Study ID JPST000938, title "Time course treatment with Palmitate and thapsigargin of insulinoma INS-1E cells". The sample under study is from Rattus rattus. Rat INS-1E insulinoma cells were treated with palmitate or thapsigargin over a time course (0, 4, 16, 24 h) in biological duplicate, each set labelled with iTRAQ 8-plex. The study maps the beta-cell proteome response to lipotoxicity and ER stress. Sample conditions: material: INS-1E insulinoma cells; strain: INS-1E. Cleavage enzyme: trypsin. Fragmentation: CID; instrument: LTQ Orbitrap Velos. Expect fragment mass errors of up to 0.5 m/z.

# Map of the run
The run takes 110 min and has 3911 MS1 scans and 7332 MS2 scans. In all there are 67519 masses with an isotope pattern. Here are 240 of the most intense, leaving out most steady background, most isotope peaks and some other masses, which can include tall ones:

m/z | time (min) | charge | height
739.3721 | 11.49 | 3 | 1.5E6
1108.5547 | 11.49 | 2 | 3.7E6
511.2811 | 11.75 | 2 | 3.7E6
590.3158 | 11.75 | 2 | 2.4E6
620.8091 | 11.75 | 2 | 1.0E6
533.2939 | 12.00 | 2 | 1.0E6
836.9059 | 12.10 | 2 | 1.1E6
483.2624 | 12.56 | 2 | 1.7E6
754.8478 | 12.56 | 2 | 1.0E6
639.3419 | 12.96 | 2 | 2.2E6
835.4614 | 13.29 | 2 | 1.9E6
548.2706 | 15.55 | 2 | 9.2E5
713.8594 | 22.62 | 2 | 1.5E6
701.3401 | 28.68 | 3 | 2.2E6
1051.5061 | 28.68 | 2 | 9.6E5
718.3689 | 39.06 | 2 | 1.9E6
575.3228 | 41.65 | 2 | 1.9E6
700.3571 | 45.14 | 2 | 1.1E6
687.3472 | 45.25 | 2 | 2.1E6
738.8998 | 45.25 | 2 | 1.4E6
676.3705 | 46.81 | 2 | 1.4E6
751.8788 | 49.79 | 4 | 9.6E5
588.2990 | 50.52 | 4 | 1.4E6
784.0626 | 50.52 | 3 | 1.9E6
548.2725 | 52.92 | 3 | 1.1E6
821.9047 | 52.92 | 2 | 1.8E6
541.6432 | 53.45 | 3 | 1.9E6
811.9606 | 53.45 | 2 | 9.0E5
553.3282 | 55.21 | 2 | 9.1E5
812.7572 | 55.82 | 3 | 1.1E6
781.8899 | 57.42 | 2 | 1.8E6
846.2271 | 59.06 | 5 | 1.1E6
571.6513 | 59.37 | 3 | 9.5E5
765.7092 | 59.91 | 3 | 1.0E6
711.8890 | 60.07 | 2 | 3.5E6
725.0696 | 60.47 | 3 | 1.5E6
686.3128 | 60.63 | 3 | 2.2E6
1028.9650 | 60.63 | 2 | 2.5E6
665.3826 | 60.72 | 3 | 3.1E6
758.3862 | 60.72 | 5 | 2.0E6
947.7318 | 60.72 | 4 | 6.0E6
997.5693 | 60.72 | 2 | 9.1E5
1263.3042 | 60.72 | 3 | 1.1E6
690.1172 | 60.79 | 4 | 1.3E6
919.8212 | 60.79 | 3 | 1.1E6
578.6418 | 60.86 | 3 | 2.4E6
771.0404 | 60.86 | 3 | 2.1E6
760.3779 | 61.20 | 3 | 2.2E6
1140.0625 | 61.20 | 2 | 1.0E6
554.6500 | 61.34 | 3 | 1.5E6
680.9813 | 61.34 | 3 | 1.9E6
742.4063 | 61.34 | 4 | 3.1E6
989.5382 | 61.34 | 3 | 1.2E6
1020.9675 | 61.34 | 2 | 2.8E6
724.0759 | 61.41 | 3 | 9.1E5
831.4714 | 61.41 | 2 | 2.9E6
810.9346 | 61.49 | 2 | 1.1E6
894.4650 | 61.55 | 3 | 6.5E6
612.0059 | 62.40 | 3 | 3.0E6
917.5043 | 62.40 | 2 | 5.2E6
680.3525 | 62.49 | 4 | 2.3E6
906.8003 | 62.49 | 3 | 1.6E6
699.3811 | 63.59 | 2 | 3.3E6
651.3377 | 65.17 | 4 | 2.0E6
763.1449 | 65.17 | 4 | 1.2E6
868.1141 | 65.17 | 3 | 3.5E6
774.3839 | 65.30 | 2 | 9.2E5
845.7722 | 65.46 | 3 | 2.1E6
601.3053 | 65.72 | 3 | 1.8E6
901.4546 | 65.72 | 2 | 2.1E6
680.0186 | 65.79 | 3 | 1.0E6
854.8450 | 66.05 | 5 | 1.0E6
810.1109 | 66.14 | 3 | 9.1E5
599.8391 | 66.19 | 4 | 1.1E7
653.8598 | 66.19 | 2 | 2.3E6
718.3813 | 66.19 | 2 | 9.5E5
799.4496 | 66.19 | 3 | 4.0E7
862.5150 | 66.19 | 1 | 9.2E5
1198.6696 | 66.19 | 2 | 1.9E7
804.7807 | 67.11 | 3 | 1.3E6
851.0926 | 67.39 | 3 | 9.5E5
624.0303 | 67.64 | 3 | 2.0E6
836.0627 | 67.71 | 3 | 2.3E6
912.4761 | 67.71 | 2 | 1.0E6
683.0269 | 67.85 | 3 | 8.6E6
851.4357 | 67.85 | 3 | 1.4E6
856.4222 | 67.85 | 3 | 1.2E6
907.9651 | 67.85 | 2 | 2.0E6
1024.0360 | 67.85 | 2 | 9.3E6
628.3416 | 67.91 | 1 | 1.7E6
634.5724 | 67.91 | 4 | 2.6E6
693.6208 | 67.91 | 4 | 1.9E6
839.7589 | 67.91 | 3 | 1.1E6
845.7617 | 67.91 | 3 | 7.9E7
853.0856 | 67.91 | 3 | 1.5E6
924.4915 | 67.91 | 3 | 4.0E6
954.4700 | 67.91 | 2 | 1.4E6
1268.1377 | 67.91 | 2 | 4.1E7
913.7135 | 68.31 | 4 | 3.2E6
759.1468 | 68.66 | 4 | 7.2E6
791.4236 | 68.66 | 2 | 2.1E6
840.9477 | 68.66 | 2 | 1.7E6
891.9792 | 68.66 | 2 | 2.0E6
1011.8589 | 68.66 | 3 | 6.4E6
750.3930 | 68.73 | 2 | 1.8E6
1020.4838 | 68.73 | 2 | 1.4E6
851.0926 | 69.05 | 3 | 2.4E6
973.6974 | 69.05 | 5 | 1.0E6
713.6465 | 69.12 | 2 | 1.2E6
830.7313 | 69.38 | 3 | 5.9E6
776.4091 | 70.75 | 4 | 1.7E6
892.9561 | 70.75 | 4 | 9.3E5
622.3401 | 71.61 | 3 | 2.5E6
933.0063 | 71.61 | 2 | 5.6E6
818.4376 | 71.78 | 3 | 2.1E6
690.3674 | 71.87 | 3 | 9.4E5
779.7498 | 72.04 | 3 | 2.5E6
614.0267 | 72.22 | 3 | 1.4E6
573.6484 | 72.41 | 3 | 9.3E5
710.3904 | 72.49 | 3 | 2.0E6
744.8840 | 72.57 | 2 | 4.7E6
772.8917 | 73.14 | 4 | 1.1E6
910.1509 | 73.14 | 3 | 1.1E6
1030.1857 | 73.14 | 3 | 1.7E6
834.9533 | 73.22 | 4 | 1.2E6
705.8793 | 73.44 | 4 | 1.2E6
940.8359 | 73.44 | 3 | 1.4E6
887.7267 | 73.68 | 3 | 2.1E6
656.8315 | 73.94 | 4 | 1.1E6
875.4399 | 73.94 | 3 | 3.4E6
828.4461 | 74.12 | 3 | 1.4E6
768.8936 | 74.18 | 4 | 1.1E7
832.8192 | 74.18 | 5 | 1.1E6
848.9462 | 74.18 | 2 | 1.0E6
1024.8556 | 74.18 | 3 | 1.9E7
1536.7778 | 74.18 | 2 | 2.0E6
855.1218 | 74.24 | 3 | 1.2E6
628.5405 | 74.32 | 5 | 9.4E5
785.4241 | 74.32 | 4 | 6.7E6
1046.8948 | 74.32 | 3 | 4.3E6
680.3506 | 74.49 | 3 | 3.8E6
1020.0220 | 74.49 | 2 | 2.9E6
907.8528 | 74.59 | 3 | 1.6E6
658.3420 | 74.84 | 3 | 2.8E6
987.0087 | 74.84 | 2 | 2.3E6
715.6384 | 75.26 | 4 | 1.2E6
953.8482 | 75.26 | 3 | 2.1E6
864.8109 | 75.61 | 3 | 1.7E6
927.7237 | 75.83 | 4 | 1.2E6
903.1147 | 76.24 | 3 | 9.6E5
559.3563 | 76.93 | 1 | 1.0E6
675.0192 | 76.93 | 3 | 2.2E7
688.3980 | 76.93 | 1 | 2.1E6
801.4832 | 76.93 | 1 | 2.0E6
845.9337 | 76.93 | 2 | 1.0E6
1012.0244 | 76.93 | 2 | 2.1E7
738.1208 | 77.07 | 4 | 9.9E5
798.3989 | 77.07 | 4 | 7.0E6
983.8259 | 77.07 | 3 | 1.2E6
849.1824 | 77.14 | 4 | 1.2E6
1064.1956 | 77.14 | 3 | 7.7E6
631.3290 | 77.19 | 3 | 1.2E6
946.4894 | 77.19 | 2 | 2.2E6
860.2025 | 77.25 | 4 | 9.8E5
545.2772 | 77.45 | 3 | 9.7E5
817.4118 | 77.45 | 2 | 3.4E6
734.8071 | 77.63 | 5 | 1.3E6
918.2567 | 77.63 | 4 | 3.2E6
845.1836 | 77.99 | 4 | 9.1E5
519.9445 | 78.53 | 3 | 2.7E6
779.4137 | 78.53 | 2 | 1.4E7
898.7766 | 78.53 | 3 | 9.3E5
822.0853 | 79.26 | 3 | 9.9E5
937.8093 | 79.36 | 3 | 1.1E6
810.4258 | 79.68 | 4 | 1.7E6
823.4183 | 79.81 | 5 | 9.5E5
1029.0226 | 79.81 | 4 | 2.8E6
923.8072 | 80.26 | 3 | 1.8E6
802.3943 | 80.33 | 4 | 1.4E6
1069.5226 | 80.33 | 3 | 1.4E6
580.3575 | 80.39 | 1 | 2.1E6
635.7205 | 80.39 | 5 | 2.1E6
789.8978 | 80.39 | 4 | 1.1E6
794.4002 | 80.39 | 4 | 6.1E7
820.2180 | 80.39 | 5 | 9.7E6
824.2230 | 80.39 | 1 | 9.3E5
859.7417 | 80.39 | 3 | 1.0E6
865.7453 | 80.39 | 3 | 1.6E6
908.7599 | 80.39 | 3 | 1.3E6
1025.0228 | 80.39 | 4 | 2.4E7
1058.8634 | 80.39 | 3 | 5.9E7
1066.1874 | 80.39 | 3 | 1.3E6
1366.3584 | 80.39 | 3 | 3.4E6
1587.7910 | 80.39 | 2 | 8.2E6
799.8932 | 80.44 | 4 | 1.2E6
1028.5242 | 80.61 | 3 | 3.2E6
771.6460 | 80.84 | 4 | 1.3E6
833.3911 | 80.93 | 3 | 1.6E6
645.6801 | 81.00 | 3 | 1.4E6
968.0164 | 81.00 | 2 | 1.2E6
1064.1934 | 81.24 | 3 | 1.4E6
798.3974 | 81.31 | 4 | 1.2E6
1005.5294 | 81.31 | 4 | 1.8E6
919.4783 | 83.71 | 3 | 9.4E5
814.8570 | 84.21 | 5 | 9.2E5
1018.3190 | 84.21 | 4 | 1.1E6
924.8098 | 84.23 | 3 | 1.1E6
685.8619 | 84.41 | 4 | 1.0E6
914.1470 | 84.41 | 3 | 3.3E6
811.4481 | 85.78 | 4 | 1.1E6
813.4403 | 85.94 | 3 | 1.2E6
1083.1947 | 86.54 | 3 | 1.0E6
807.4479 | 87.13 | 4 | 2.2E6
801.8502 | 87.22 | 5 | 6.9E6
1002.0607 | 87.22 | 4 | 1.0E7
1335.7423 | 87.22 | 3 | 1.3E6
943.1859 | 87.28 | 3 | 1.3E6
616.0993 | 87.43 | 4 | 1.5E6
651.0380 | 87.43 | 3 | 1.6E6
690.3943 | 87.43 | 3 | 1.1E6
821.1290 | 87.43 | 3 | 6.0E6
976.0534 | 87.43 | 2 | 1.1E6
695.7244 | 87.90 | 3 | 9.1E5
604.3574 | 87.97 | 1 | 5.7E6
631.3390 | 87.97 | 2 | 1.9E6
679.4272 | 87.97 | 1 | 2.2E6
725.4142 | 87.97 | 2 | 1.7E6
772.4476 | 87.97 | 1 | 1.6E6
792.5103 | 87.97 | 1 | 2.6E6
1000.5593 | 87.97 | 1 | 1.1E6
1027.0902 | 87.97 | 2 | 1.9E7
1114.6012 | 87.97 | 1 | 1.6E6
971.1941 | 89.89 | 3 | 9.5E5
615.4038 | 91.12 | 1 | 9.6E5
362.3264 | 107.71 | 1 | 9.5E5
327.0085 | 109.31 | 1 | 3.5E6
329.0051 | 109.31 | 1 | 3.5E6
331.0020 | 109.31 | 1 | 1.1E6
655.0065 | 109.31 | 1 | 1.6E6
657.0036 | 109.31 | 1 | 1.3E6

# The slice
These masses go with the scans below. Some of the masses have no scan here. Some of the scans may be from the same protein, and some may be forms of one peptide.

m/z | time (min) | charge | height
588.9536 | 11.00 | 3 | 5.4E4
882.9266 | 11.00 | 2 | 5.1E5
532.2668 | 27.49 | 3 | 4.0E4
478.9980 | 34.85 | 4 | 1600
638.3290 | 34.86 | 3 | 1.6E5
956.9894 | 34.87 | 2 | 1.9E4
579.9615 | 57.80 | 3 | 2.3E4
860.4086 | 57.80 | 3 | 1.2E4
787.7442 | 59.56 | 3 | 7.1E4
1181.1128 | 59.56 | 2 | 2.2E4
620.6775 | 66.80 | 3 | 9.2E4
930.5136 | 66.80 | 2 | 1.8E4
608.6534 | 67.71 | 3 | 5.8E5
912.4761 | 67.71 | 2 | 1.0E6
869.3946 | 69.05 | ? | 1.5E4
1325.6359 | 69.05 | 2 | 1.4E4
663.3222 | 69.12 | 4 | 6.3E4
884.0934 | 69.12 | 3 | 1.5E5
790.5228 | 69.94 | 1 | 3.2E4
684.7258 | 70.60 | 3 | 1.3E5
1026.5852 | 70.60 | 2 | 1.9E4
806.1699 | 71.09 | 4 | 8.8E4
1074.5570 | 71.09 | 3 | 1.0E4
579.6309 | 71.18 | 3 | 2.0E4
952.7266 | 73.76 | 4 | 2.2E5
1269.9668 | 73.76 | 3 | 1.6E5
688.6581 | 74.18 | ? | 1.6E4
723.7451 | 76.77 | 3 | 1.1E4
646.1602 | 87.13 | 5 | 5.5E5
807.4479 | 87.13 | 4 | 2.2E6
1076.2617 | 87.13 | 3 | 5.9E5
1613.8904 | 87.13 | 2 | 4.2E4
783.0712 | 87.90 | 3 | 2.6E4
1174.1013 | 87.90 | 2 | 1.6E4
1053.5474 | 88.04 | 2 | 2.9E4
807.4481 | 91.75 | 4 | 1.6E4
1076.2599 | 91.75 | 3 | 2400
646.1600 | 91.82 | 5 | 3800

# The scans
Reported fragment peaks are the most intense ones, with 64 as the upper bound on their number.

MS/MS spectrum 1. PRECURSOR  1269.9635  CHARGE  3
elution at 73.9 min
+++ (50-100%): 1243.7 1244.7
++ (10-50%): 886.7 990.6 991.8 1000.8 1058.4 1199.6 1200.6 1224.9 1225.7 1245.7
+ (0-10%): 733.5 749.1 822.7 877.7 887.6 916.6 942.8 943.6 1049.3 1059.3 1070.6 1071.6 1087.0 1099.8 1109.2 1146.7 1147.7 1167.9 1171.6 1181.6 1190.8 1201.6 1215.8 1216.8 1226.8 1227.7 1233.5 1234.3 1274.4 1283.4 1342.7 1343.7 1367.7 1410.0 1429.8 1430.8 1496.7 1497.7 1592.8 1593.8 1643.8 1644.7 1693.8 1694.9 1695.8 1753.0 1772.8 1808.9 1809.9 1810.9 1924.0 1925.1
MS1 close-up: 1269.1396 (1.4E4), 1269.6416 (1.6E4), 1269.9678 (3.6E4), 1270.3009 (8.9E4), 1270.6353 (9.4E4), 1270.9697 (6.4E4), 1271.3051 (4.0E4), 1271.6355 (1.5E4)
Suggested sequence: (+304.21)-TSYREEEPAEFQIDDTYSVPGVGTVVSGTTLR (99%)
Protein: GTP-binding protein 1 (Gtpbp1, D2XV59, Rattus norvegicus)
Assigned peaks:
733.5: y7
990.6: y10
1146.7: y12
1243.7: y13
1342.7: y14
1429.8: y15
1592.8: y16
1693.8: y17
1808.9: y18
1924.0: y19
1070.6: b6
1199.6: b7
1367.7: b9
1496.7: b10
1643.8: b11
886.7: b12^2
1000.8: b14^2
1058.4: b15^2
1283.4: b19^2
1410.0: b22^2
916.6: y9-17
1147.7: y12 iso1
1200.6: b7 iso1
1244.7: y13 iso1
1343.7: y14 iso1
1497.7: b10 iso1
1593.8: y16 iso1
1644.7: b11 iso1
1694.9: y17 iso1
1809.9: y18 iso1
1925.1: y19 iso1

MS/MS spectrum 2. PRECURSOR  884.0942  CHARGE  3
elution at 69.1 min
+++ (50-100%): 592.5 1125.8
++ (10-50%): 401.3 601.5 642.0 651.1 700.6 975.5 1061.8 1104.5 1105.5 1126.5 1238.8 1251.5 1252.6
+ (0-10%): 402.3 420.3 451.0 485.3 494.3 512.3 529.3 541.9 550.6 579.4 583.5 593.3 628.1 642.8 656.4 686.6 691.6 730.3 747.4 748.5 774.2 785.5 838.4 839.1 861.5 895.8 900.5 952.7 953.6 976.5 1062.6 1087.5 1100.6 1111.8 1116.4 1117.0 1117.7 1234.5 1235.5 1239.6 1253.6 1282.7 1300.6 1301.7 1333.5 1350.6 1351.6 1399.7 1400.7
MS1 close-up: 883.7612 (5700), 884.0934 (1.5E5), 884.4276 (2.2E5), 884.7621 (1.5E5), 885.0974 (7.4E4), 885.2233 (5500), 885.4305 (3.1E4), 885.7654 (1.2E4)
Suggested sequence: (+304.21)-DVHEDSLTVVFENNW(+31.99)QPER (90%)
Protein: RNA-binding protein FXR1 (A0ABK0LNT8, Rattus norvegicus)
Assigned peaks:
401.3: y3
529.3: y4
747.4: y5
861.5: y6
975.5: y7
1104.5: y8
1251.5: y9
1350.6: y10
420.3: b1
656.4: b3
785.5: b4
900.5: b5
494.3: b6^2
1100.6: b7
601.5: b8^2
1300.6: b9
651.1: b9^2
1399.7: b10
700.6: b10^2
838.4: b12^2
952.7: b14^2
1061.8: b15^2
1125.8: b16^2
1238.8: b18^2
512.3: y4-17
730.3: y5-17
1087.5: y8-17
1234.5: y9-17
592.5: b8-18^2
1282.7: b9-18
642.0: b9-18^2
402.3: y3 iso1
748.5: y5 iso1
976.5: y7 iso1
1105.5: y8 iso1
1235.5: y9-17 iso1
1252.6: y9 iso1
1301.7: b9 iso1
1351.6: y10 iso1
1400.7: b10 iso1

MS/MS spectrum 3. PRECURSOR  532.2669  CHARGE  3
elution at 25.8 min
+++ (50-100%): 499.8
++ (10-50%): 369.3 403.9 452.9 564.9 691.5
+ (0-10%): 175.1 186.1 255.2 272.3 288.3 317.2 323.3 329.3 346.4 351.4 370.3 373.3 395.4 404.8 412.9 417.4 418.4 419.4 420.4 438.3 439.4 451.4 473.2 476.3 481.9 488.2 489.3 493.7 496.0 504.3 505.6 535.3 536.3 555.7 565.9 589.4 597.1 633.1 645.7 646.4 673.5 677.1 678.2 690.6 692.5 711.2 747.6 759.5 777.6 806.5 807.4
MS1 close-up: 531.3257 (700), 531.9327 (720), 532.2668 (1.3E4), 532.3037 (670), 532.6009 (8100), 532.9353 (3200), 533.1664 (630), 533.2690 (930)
Suggested sequence: no peptide assigned

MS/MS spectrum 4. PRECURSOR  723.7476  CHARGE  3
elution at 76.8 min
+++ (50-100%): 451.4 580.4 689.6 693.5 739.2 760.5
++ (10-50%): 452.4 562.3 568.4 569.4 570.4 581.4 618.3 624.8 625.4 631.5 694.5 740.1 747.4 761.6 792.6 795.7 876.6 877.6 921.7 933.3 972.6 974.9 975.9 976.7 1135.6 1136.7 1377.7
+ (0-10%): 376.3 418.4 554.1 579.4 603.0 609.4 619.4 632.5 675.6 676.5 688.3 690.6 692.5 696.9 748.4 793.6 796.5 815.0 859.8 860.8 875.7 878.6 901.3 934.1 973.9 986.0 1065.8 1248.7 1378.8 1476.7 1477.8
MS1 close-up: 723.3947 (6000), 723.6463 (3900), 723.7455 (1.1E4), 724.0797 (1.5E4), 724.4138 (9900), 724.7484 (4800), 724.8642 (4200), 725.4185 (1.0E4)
Suggested sequence: (+304.21)-LNVEPDYLEVLEK(+304.21) (99%)
Protein: SLIT and NTRK-like family, member 5 (Slitrk5, M0R9U3, Rattus norvegicus)
Assigned peaks:
451.4: y1
580.4: y2
693.5: y3
792.6: y4
921.7: y5
876.6: y12^2
418.4: b1
631.5: b3
760.5: b4
972.6: b6
1135.6: b7
568.4: b7^2
1248.7: b8
624.8: b8^2
1377.7: b9
689.6: b9^2
1476.7: b10
739.2: b10^2
795.7: b11^2
562.3: y2-18
675.6: y3-18
452.4: y1 iso1
581.4: y2 iso1
632.5: b3 iso1
694.5: y3 iso1
761.6: b4 iso1
793.6: y4 iso1
1136.7: b7 iso1
1378.8: b9 iso1
1477.8: b10 iso1

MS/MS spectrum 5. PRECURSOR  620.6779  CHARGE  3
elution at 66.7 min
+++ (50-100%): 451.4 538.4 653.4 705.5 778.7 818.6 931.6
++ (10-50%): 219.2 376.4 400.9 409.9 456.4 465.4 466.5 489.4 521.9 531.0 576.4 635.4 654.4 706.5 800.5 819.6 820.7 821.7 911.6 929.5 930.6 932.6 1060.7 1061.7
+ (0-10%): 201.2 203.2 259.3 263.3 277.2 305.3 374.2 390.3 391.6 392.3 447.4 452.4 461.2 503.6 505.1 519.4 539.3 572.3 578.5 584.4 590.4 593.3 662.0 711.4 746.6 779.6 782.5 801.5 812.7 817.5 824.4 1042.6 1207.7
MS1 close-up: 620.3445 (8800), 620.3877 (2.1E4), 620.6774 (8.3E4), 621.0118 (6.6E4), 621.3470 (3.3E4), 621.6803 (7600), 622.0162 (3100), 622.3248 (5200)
Suggested sequence: (+304.21)-AITDIIEM(+15.99)DSK(+304.21) (99%)
Protein: RAB guanine nucleotide exchange factor 1 (Rabgef1, A0A8I6ABA8, Rattus norvegicus)
Assigned peaks:
451.4: y1
538.4: y2
653.4: y3
800.5: y4
929.5: y5
465.4: y5^2
1042.6: y6
578.5: y7^2
376.4: b1
489.4: b2
590.4: b3
818.6: b5
409.9: b5^2
931.6: b6
466.5: b6^2
1060.7: b7
531.0: b7^2
1207.7: b8
662.0: b9^2
782.5: y4-18
911.6: y5-18
456.4: y5-18^2
572.3: b3-18
400.9: y4^2 or b5-18^2
521.9: y6^2 or b7-18^2
635.4: y3-18 or y8^2
705.5: b4 or b10^2
452.4: y1 iso1
539.3: y2 iso1
654.4: y3 iso1
801.5: y4 iso1
819.6: b5 iso1
930.6: y5 iso1
932.6: b6 iso1
1061.7: b7 iso1

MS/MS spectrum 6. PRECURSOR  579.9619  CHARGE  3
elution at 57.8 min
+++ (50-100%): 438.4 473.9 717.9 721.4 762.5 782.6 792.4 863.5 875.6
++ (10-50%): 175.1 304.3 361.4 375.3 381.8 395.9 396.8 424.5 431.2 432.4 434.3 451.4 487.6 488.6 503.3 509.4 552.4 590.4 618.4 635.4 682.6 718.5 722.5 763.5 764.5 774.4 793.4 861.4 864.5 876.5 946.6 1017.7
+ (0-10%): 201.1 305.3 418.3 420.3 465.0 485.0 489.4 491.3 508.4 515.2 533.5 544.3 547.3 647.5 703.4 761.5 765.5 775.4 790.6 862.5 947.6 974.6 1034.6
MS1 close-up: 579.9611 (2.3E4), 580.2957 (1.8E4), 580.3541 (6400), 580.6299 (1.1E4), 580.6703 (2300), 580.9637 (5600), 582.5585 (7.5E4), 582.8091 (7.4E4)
Suggested sequence: (+304.21)-EGVGDIAAW(+31.99)QAER (90%)
Protein: Selenoprotein O (Selenoo, B2GVA1, Rattus norvegicus)
Assigned peaks:
175.1: y1
304.3: y2
375.3: y3
503.3: y4
721.4: y5
361.4: y5^2
792.4: y6
863.5: y7
432.4: y7^2
434.3: b1
491.3: b2
590.4: b3
647.5: b4
762.5: b5
875.6: b6
438.4: b6^2
946.6: b7
473.9: b7^2
1017.7: b8
509.4: b8^2
618.4: b9^2
682.6: b10^2
717.9: b11^2
782.6: b12^2
703.4: y5-18
465.0: b7-18^2
722.5: y5 iso1
763.5: b5 iso1
793.4: y6 iso1
864.5: y7 iso1
876.5: b6 iso1
947.6: b7 iso1

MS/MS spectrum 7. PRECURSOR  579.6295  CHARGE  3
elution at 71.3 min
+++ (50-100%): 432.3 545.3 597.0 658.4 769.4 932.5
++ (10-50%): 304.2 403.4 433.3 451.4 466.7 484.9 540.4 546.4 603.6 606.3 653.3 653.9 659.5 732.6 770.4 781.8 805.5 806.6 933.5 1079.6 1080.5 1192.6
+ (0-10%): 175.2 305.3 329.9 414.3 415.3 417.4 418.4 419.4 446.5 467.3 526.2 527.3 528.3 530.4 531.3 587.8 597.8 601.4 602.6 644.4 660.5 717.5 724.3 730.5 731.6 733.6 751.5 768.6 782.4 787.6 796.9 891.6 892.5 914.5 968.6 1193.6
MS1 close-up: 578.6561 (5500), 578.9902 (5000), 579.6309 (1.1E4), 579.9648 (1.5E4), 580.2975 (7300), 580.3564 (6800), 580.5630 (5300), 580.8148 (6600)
Suggested sequence: (+304.21)-EDGYYFLLQER (99%)
Protein: Unconventional myosin-IXb (Myo9b, Q63358, Rattus norvegicus)
Assigned peaks:
175.2: y1
304.2: y2
432.3: y3
545.3: y4
658.4: y5
329.9: y5^2
805.5: y6
403.4: y6^2
968.6: y7
484.9: y7^2
606.3: b3
769.4: b4
932.5: b5
466.7: b5^2
1079.6: b6
540.4: b6^2
1192.6: b7
597.0: b7^2
653.3: b8^2
717.5: b9^2
781.8: b10^2
414.3: y3-18
527.3: y4-18
528.3: y4-17
914.5: b5-18
587.8: b7-18^2
433.3: y3 iso1
546.4: y4 iso1
659.5: y5 iso1
770.4: b4 iso1
806.6: y6 iso1
933.5: b5 iso1
1080.5: b6 iso1
1193.6: b7 iso1

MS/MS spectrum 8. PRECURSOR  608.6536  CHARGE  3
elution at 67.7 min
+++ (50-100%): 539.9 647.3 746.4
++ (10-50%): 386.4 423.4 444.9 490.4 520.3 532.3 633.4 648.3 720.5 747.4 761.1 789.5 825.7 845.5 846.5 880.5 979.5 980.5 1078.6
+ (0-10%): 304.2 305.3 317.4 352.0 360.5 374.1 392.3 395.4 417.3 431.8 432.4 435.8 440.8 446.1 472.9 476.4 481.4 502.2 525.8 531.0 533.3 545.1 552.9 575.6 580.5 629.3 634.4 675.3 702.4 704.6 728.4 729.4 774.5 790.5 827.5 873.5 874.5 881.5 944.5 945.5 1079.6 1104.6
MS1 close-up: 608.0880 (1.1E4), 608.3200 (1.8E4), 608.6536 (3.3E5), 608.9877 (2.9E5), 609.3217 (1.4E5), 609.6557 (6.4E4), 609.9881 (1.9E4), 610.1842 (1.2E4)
Suggested sequence: (+304.21)-SQLSC(+57.02)VVVDDIER (99%)
Protein: Vesicle-fusing ATPase (Nsf, Q9QUL6, Rattus norvegicus)
Assigned peaks:
304.2: y2
417.3: y3
532.3: y4
647.3: y5
746.4: y6
845.5: y7
423.4: y7^2
944.5: y8
472.9: y8^2
1104.6: y9
552.9: y9^2
392.3: b1
520.3: b2
633.4: b3
720.5: b4
880.5: b5
979.5: b6
490.4: b6^2
1078.6: b7
539.9: b7^2
761.1: b11^2
825.7: b12^2
629.3: y5-18
728.4: y6-18
702.4: b4-18
533.3: y4 iso1
634.4: b3 iso1
648.3: y5 iso1
747.4: y6 iso1
846.5: y7 iso1
881.5: b5 iso1
945.5: y8 iso1
980.5: b6 iso1
1079.6: b7 iso1

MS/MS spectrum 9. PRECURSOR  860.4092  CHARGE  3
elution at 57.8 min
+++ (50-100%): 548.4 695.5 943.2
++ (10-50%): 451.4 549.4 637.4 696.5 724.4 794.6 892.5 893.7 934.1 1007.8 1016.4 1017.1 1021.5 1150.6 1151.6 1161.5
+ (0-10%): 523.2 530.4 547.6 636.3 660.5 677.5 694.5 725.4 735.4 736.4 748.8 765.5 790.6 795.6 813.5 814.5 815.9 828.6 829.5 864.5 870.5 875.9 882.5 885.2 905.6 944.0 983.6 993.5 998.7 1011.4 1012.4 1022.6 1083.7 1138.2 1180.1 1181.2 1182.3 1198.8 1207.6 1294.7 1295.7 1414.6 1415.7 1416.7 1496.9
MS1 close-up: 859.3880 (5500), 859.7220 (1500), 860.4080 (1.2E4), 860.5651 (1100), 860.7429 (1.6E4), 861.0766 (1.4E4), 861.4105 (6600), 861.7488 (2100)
Suggested sequence: (+304.21)-W(+31.99)NSPAEEGSSDC(+57.02)EVFPK(+304.21) (90%)
Protein: Heat shock 70 kDa protein 4 (Hspa4, O88600, Rattus norvegicus)
Assigned peaks:
451.4: y1
548.4: y2
695.5: y3
794.6: y4
1083.7: y6
1198.8: y7
523.2: b1
637.4: b2
724.4: b3
892.5: b5
1021.5: b6
1150.6: b7
1207.6: b8
1294.7: b9
893.7: b13^2
943.2: b14^2
1016.4: b15^2
677.5: y3-18
905.6: y5-18
934.1: b14-18^2
864.5: a5
993.5: a6
549.4: y2 iso1
696.5: y3 iso1
725.4: b3 iso1
795.6: y4 iso1
1022.6: b6 iso1
1151.6: b7 iso1
1295.7: b9 iso1

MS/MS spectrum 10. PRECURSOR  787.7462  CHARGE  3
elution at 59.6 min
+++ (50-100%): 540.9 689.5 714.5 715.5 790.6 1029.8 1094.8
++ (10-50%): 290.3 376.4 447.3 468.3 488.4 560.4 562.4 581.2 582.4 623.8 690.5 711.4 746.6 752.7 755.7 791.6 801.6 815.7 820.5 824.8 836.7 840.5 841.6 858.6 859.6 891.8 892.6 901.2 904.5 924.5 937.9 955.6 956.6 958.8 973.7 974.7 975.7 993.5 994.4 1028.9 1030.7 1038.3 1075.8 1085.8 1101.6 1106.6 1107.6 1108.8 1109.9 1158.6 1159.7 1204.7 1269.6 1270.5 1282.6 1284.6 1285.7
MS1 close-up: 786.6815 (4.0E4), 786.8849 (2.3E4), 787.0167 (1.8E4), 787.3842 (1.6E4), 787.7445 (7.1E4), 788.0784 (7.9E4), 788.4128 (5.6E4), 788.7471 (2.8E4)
Suggested sequence: (+304.21)-AALETPSTQGQDGSPESLIR (99%)
Protein: Cullin-9 (Cul9, A0A0G2K652, Rattus norvegicus)
Assigned peaks:
488.4: y4
714.5: y6
801.6: y7
858.6: y8
973.7: y9
1101.6: y10
1158.6: y11
901.2: y17^2
993.5: y19^2
376.4: b1
447.3: b2
560.4: b3
689.5: b4
790.6: b5
974.7: b7
1075.8: b8
752.7: b12^2
824.8: b14^2
955.6: y9-18
815.7: b14-18^2
956.6: b7-18 or y9-17
690.5: b4 iso1
791.6: b5 iso1
859.6: y8 iso1
975.7: b7 iso1

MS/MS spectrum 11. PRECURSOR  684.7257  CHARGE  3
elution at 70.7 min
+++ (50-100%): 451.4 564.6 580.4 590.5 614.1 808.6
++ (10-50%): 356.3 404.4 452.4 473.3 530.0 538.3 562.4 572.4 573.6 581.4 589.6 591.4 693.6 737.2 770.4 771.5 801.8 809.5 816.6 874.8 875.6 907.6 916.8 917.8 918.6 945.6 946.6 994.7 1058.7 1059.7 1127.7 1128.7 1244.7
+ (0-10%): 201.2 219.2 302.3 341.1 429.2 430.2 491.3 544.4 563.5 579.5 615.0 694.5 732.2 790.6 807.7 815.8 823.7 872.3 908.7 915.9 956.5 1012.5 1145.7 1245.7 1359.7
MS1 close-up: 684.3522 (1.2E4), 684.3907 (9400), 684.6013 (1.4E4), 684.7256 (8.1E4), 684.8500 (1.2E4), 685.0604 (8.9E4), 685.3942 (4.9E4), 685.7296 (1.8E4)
Suggested sequence: (+304.21)-VSVPEEISVDLEK(+304.21) (99%)
Protein: Rho guanine nucleotide exchange factor 12 (Arhgef12, Q5BMA6, Rattus norvegicus)
Assigned peaks:
451.4: y1
580.4: y2
693.6: y3
808.6: y4
907.6: y5
994.7: y6
732.2: y10^2
404.4: b1
491.3: b2
590.5: b3
816.6: b5
945.6: b6
1058.7: b7
530.0: b7^2
1145.7: b8
573.6: b8^2
1244.7: b9
1359.7: b10
737.2: b11^2
801.8: b12^2
790.6: y4-18
572.4: b3-18
564.6: b8-18^2
614.1: b9-18^2
473.3: b6^2 or b2-18
562.4: y2-18 or a3
452.4: y1 iso1
581.4: y2 iso1
591.4: b3 iso1
694.5: y3 iso1
809.5: y4 iso1
908.7: y5 iso1
946.6: b6 iso1
1059.7: b7 iso1
1245.7: b9 iso1

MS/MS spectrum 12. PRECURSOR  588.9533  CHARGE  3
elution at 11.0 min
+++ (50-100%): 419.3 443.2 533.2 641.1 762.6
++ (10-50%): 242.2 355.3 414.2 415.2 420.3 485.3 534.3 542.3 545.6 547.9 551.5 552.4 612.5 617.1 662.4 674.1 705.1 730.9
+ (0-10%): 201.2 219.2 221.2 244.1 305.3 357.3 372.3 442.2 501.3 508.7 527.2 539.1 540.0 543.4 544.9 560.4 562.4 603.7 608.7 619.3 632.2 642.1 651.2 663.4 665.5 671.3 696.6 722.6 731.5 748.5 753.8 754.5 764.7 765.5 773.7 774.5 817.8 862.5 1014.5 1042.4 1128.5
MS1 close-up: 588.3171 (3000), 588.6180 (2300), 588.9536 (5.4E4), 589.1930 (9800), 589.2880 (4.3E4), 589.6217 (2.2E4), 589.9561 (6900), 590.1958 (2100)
Suggested sequence: (+42.01)-AQDQGEK(+304.21)ENPM(+15.99)R (99%)
Protein: Large ribosomal subunit protein uL5 (Rpl11, P62914, Rattus norvegicus)
Assigned peaks:
419.3: y3
533.2: y4
662.4: y5
547.9: y6^2
612.5: y7^2
641.1: y8^2
705.1: y9^2
762.6: y10^2
551.5: y11^3
242.2: b2
357.3: b3
485.3: b4
542.3: b5
671.3: b6
617.1: b8^2
674.1: b9^2
722.6: b10^2
420.3: y3 iso1
534.3: y4 iso1
663.4: y5 iso1

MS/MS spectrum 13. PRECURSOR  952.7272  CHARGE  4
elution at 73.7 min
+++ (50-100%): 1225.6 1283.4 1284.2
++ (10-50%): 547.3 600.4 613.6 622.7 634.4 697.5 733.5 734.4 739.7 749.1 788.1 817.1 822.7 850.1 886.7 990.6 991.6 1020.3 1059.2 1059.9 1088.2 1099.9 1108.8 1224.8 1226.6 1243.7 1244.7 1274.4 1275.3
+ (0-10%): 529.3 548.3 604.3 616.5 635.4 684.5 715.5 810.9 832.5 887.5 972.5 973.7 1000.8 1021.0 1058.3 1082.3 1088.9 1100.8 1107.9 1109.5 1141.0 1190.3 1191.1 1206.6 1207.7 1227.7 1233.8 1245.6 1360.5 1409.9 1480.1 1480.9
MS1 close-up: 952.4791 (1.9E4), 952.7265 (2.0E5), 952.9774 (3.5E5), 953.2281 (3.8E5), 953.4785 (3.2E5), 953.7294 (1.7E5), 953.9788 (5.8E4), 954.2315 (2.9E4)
Same neutral mass as scan 1, at another charge and at about the same time. Recurring here: scan 1's b12^2, b15^2, b19^2, b22^2, y7, y10 and y13.
Suggested sequence: (+304.21)-TSYREEEPAEFQIDDTYSVPGVGTVVSGTTLR (99%)
Protein: GTP-binding protein 1 (Gtpbp1, D2XV59, Rattus norvegicus)
Assigned peaks:
547.3: y5
634.4: y6
733.5: y7
832.5: y8
990.6: y10
1243.7: y13
622.7: y13^2
600.4: b7^2
684.5: b9^2
749.1: b10^2
886.7: b12^2
1058.3: b15^2
1108.8: b16^2
1190.3: b17^2
1233.8: b18^2
1283.4: b19^2
1409.9: b22^2
529.3: y5-18
972.5: y10-18
788.1: y16-18^2
1224.8: b18-18^2
1274.4: b19-18^2
548.3: y5 iso1
635.4: y6 iso1
734.4: y7 iso1
991.6: y10 iso1
1244.7: y13 iso1

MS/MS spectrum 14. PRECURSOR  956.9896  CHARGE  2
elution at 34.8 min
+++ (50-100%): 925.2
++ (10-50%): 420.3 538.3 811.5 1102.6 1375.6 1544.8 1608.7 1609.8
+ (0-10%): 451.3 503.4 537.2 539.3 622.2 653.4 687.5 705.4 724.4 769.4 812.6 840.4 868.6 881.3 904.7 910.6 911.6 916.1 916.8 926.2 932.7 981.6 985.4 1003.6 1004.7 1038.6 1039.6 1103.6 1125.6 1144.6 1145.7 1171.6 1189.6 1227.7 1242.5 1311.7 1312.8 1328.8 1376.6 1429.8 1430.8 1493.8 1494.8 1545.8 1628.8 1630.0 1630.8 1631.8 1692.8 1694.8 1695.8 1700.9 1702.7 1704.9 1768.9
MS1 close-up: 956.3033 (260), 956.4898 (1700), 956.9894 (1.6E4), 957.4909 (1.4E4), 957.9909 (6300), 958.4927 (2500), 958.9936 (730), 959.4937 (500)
Suggested sequence: (+304.21)-DTTM(+15.99)YAVSADSK(+304.21) (99%)
Protein: Mitochondrial-processing peptidase subunit alpha (Pmpca, P20069, Rattus norvegicus)
Assigned peaks:
451.3: y1
538.3: y2
653.4: y3
724.4: y4
811.5: y5
910.6: y6
981.6: y7
1144.6: y8
1493.8: y11
420.3: b1
622.2: b3
769.4: b4
1003.6: b6
1102.6: b7
1189.6: b8
1375.6: b10
503.4: b2-18
985.4: b6-18
1171.6: b8-18
539.3: y2 iso1
812.6: y5 iso1
1004.7: b6 iso1
1103.6: b7 iso1
1145.7: y8 iso1
1376.6: b10 iso1
1494.8: y11 iso1

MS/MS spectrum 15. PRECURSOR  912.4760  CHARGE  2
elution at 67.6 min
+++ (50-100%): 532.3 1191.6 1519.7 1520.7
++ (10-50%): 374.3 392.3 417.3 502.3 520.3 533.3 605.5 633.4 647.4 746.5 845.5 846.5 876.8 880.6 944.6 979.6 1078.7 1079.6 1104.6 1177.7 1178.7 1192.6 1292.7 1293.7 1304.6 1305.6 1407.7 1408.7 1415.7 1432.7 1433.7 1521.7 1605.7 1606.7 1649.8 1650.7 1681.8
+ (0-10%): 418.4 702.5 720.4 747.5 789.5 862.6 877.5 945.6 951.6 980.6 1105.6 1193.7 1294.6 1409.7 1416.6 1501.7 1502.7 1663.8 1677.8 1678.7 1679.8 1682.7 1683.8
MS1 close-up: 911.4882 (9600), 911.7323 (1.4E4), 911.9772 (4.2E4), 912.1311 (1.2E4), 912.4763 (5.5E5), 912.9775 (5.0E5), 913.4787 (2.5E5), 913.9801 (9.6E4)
The same neutral mass as scan 8, in a different charge state and at about the same time. The peaks in common include scan 8's b7, y3, y4, y5, y6, y7, y8 and y9.
Suggested sequence: (+304.21)-SQLSC(+57.02)VVVDDIER (99%)
Protein: Vesicle-fusing ATPase (Nsf, Q9QUL6, Rattus norvegicus)
Assigned peaks:
417.3: y3
532.3: y4
647.4: y5
746.5: y6
845.5: y7
944.6: y8
1104.6: y9
1191.6: y10
1304.6: y11
1432.7: y12
392.3: b1
520.3: b2
633.4: b3
720.4: b4
880.6: b5
979.6: b6
1078.7: b7
1177.7: b8
1292.7: b9
1407.7: b10
1649.8: b12
1415.7: y12-17
502.3: b2-18
702.5: b4-18
862.6: b5-18
605.5: a3
951.6: a6
418.4: y3 iso1
533.3: y4 iso1
747.5: y6 iso1
846.5: y7 iso1
945.6: y8 iso1
980.6: b6 iso1
1079.6: b7 iso1
1105.6: y9 iso1
1178.7: b8 iso1
1192.6: y10 iso1
1293.7: b9 iso1
1305.6: y11 iso1
1408.7: b10 iso1
1416.6: y12-17 iso1
1433.7: y12 iso1
1650.7: b12 iso1

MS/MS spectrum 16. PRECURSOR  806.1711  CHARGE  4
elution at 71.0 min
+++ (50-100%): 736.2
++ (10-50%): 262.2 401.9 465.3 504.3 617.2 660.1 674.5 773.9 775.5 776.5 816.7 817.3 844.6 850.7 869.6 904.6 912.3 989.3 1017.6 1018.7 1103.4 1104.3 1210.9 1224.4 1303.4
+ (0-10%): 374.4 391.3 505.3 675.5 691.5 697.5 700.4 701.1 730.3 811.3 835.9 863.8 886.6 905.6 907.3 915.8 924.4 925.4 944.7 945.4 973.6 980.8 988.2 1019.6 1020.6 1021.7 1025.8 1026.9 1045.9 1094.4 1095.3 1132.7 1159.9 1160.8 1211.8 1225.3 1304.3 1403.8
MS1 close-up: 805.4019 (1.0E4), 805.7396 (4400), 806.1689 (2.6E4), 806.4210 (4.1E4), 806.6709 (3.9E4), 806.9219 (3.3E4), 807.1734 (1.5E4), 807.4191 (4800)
Suggested sequence: (+304.21)-ERPDLQLQDRYEEIDLETGILESR (99%)
Protein: General transcription factor 3C polypeptide 1 (Gtf3c1, Q63505, Rattus norvegicus)
Assigned peaks:
262.2: y2
391.3: y3
504.3: y4
674.5: y6
775.5: y7
904.6: y8
1017.6: y9
1132.7: y10
912.3: y15^2
1210.9: y20^2
401.9: b4^2
700.4: b9^2
989.3: b13^2
660.1: b13^3
1045.9: b14^2
1103.4: b15^2
736.2: b15^3
1159.9: b16^2
1224.4: b17^2
816.7: b17^3
1303.4: b19^2
869.6: b19^3
886.6: y8-18
505.3: y4 iso1
675.5: y6 iso1
776.5: y7 iso1
905.6: y8 iso1
1018.7: y9 iso1

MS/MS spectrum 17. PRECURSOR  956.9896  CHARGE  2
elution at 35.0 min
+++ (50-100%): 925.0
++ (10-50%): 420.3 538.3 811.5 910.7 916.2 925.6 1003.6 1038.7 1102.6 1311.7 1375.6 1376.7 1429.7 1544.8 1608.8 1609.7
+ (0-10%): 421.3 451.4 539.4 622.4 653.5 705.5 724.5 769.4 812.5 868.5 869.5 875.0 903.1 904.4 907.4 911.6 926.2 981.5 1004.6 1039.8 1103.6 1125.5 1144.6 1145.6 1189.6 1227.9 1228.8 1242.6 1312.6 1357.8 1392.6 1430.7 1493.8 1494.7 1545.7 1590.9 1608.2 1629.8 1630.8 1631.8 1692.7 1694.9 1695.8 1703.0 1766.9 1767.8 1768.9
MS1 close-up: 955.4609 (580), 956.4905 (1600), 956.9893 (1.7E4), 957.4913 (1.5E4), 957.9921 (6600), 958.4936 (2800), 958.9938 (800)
Same precursor as scan 14 and at about the same time. Recurring here: that scan's y2, y3, y4, y5, y6, y7, y8 and y11.
Suggested sequence: (+304.21)-DTTM(+15.99)YAVSADSK(+304.21) (99%)
Protein: Mitochondrial-processing peptidase subunit alpha (Pmpca, P20069, Rattus norvegicus)
Assigned peaks:
451.4: y1
538.3: y2
653.5: y3
724.5: y4
811.5: y5
910.7: y6
981.5: y7
1144.6: y8
1392.6: y10
1493.8: y11
420.3: b1
622.4: b3
769.4: b4
1003.6: b6
1102.6: b7
1189.6: b8
1375.6: b10
1242.6: b9-18
1357.8: b10-18
421.3: b1 iso1
539.4: y2 iso1
812.5: y5 iso1
911.6: y6 iso1
1004.6: b6 iso1
1103.6: b7 iso1
1145.6: y8 iso1
1376.7: b10 iso1
1494.7: y11 iso1

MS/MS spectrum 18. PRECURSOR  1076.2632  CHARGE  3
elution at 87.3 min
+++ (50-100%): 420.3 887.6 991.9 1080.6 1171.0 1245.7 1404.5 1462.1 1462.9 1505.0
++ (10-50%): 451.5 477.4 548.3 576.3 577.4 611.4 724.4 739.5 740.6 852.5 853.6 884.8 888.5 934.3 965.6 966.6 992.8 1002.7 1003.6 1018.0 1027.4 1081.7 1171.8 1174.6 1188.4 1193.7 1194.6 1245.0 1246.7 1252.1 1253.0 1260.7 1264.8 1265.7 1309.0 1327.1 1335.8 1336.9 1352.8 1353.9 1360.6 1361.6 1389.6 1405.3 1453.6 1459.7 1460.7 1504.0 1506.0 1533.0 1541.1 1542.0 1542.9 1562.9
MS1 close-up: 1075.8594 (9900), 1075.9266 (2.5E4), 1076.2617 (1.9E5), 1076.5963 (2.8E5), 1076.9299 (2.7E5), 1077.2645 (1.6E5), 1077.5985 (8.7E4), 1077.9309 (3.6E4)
Suggested sequence: (+304.21)-DGVYILDLAAK(+304.21)VDATADYIC(+57.02)K(+304.21) (99%)
Protein: ATP-citrate synthase (Acly, P16638, Rattus norvegicus)
Assigned peaks:
451.5: y1
611.4: y2
724.4: y3
887.6: y4
1002.7: y5
1174.6: y7
1245.7: y8
1360.6: y9
1459.7: y10
1188.4: y16^2
1245.0: y17^2
1404.5: y20^2
420.3: b1
477.4: b2
576.3: b3
739.5: b4
852.5: b5
965.6: b6
1080.6: b7
1193.7: b8
1264.8: b9
1335.8: b10
934.3: b12^2
991.9: b13^2
1027.4: b14^2
1171.0: b17^2
1252.1: b18^2
1309.0: b19^2
548.3: a3
884.8: b11^2 or y18^3
1018.0: y13^2 or b14-18^2
577.4: b3 iso1
740.6: b4 iso1
853.6: b5 iso1
888.5: y4 iso1
966.6: b6 iso1
1003.6: y5 iso1
1081.7: b7 iso1
1194.6: b8 iso1
1246.7: y8 iso1
1265.7: b9 iso1
1336.9: b10 iso1
1361.6: y9 iso1
1460.7: y10 iso1

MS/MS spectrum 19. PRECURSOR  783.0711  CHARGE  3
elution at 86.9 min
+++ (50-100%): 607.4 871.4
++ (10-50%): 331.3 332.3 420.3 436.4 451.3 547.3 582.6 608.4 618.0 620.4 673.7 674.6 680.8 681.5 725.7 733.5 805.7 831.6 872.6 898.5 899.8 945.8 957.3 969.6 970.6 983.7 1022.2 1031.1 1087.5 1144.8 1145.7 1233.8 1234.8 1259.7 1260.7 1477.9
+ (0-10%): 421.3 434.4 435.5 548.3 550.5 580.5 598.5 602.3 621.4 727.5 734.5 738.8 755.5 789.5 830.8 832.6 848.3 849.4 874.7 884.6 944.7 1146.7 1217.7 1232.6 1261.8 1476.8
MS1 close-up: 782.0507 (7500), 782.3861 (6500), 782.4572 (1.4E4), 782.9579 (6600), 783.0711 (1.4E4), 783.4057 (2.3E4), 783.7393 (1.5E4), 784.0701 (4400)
Suggested sequence: (+304.21)-ELPEPLM(+15.99)TFAQYGDFLR (99%)
Protein: Unconventional myosin-IXb (Myo9b, Q63358, Rattus norvegicus)
Assigned peaks:
550.5: y4
607.4: y5
898.5: y7
969.6: y8
1217.7: y10
1477.9: y12
434.4: b1
547.3: b2
983.7: b6
725.7: b10^2
789.5: b11^2
871.4: b12^2
1087.5: b16^2
755.5: b4-18
957.3: b14^2 or y16^2
548.3: b2 iso1
608.4: y5 iso1
970.6: y8 iso1

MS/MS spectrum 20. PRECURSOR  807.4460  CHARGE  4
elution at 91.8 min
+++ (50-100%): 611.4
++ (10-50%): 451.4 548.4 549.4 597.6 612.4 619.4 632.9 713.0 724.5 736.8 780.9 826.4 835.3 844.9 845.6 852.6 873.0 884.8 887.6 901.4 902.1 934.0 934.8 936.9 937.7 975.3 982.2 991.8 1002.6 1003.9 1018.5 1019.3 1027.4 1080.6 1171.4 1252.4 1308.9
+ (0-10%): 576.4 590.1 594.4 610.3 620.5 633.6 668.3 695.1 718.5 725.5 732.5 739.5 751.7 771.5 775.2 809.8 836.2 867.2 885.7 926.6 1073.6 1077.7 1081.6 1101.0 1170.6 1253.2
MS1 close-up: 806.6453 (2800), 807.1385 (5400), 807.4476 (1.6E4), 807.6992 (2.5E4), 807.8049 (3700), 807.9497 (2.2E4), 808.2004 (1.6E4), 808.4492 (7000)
The same neutral mass as scan 18, in a different charge state, but 5 min later. Shared peaks include scan 18's b17^2, b18^2, b19^2, y1, y2, y3, y4 and y5.
Suggested sequence: (+304.21)-DGVYILDLAAK(+304.21)VDATADYIC(+57.02)K(+304.21) (99%)
Protein: ATP-citrate synthase (Acly, P16638, Rattus norvegicus)
Assigned peaks:
451.4: y1
611.4: y2
724.5: y3
887.6: y4
1002.6: y5
1073.6: y6
982.2: y12^2
576.4: b3
739.5: b4
852.6: b5
1080.6: b7
668.3: b10^2
934.0: b12^2
991.8: b13^2
1027.4: b14^2
1077.7: b15^2
1170.6: b17^2
1252.4: b18^2
1308.9: b19^2
594.4: y2-17
548.4: a3
884.8: b11^2 or y18^3
937.7: a6 or y11-18^2
612.4: y2 iso1
725.5: y3 iso1
1081.6: b7 iso1

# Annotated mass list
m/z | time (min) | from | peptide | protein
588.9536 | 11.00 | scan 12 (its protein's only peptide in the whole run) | (+42.01)-AQDQGEK(+304.21)ENPM(+15.99)R | Rpl11 (rests on one peptide)
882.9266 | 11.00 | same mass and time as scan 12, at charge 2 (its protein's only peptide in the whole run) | (+42.01)-AQDQGEK(+304.21)ENPM(+15.99)R | Rpl11 (rests on one peptide)
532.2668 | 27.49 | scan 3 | no label | -
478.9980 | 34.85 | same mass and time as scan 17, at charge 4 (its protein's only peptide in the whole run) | (+304.21)-DTTM(+15.99)YAVSADSK(+304.21) | Pmpca (rests on one peptide)
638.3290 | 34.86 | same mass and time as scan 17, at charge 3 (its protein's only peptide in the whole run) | (+304.21)-DTTM(+15.99)YAVSADSK(+304.21) | Pmpca (rests on one peptide)
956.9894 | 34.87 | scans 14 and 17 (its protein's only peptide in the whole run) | (+304.21)-DTTM(+15.99)YAVSADSK(+304.21) | Pmpca (rests on one peptide)
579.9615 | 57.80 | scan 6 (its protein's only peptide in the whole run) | (+304.21)-EGVGDIAAW(+31.99)QAER | Selenoo (rests on one peptide)
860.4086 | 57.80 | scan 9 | (+304.21)-W(+31.99)NSPAEEGSSDC(+57.02)EVFPK(+304.21) | Hspa4
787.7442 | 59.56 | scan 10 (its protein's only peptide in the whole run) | (+304.21)-AALETPSTQGQDGSPESLIR | Cul9 (rests on one peptide)
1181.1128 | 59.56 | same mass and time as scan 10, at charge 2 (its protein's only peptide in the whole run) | (+304.21)-AALETPSTQGQDGSPESLIR | Cul9 (rests on one peptide)
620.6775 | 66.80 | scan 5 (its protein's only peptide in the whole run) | (+304.21)-AITDIIEM(+15.99)DSK(+304.21) | Rabgef1 (rests on one peptide)
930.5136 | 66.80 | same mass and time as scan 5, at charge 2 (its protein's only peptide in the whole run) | (+304.21)-AITDIIEM(+15.99)DSK(+304.21) | Rabgef1 (rests on one peptide)
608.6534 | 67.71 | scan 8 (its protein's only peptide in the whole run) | (+304.21)-SQLSC(+57.02)VVVDDIER | Nsf (rests on one peptide)
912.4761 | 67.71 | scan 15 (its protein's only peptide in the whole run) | (+304.21)-SQLSC(+57.02)VVVDDIER | Nsf (rests on one peptide)
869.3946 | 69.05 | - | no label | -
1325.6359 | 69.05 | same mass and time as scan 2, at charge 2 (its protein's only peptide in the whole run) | (+304.21)-DVHEDSLTVVFENNW(+31.99)QPER | RNA-binding protein FXR1 (A0ABK0LNT8) (rests on one peptide)
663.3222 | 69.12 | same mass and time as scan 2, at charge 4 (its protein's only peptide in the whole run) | (+304.21)-DVHEDSLTVVFENNW(+31.99)QPER | RNA-binding protein FXR1 (A0ABK0LNT8) (rests on one peptide)
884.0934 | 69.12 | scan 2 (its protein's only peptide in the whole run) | (+304.21)-DVHEDSLTVVFENNW(+31.99)QPER | RNA-binding protein FXR1 (A0ABK0LNT8) (rests on one peptide)
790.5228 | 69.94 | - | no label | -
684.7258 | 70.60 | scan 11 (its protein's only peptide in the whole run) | (+304.21)-VSVPEEISVDLEK(+304.21) | Arhgef12 (rests on one peptide)
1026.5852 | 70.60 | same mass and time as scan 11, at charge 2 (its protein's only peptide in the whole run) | (+304.21)-VSVPEEISVDLEK(+304.21) | Arhgef12 (rests on one peptide)
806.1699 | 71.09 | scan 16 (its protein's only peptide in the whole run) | (+304.21)-ERPDLQLQDRYEEIDLETGILESR | Gtf3c1 (rests on one peptide)
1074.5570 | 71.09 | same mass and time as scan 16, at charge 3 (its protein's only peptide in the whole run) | (+304.21)-ERPDLQLQDRYEEIDLETGILESR | Gtf3c1 (rests on one peptide)
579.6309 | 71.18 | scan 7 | (+304.21)-EDGYYFLLQER | Myo9b
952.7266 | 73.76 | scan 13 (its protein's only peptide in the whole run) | (+304.21)-TSYREEEPAEFQIDDTYSVPGVGTVVSGTTLR | Gtpbp1 (rests on one peptide)
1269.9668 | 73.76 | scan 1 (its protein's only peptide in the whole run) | (+304.21)-TSYREEEPAEFQIDDTYSVPGVGTVVSGTTLR | Gtpbp1 (rests on one peptide)
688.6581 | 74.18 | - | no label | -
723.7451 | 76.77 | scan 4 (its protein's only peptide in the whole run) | (+304.21)-LNVEPDYLEVLEK(+304.21) | Slitrk5 (rests on one peptide)
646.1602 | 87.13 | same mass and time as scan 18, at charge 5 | (+304.21)-DGVYILDLAAK(+304.21)VDATADYIC(+57.02)K(+304.21) | Acly
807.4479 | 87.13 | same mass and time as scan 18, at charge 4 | (+304.21)-DGVYILDLAAK(+304.21)VDATADYIC(+57.02)K(+304.21) | Acly
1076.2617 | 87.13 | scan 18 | (+304.21)-DGVYILDLAAK(+304.21)VDATADYIC(+57.02)K(+304.21) | Acly
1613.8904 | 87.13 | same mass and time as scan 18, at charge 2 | (+304.21)-DGVYILDLAAK(+304.21)VDATADYIC(+57.02)K(+304.21) | Acly
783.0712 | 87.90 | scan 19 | (+304.21)-ELPEPLM(+15.99)TFAQYGDFLR | Myo9b
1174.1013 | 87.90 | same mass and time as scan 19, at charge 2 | (+304.21)-ELPEPLM(+15.99)TFAQYGDFLR | Myo9b
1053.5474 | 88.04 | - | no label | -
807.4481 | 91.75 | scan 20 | (+304.21)-DGVYILDLAAK(+304.21)VDATADYIC(+57.02)K(+304.21) | Acly
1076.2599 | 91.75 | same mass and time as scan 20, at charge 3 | (+304.21)-DGVYILDLAAK(+304.21)VDATADYIC(+57.02)K(+304.21) | Acly
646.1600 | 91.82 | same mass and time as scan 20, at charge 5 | (+304.21)-DGVYILDLAAK(+304.21)VDATADYIC(+57.02)K(+304.21) | Acly

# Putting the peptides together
- Scans 7 and 19: 2 peptides of Unconventional myosin-IXb (Myo9b, Q63358, Rattus norvegicus). These scans cover residues 102-112 and 1737-1753 of its 1980 residues.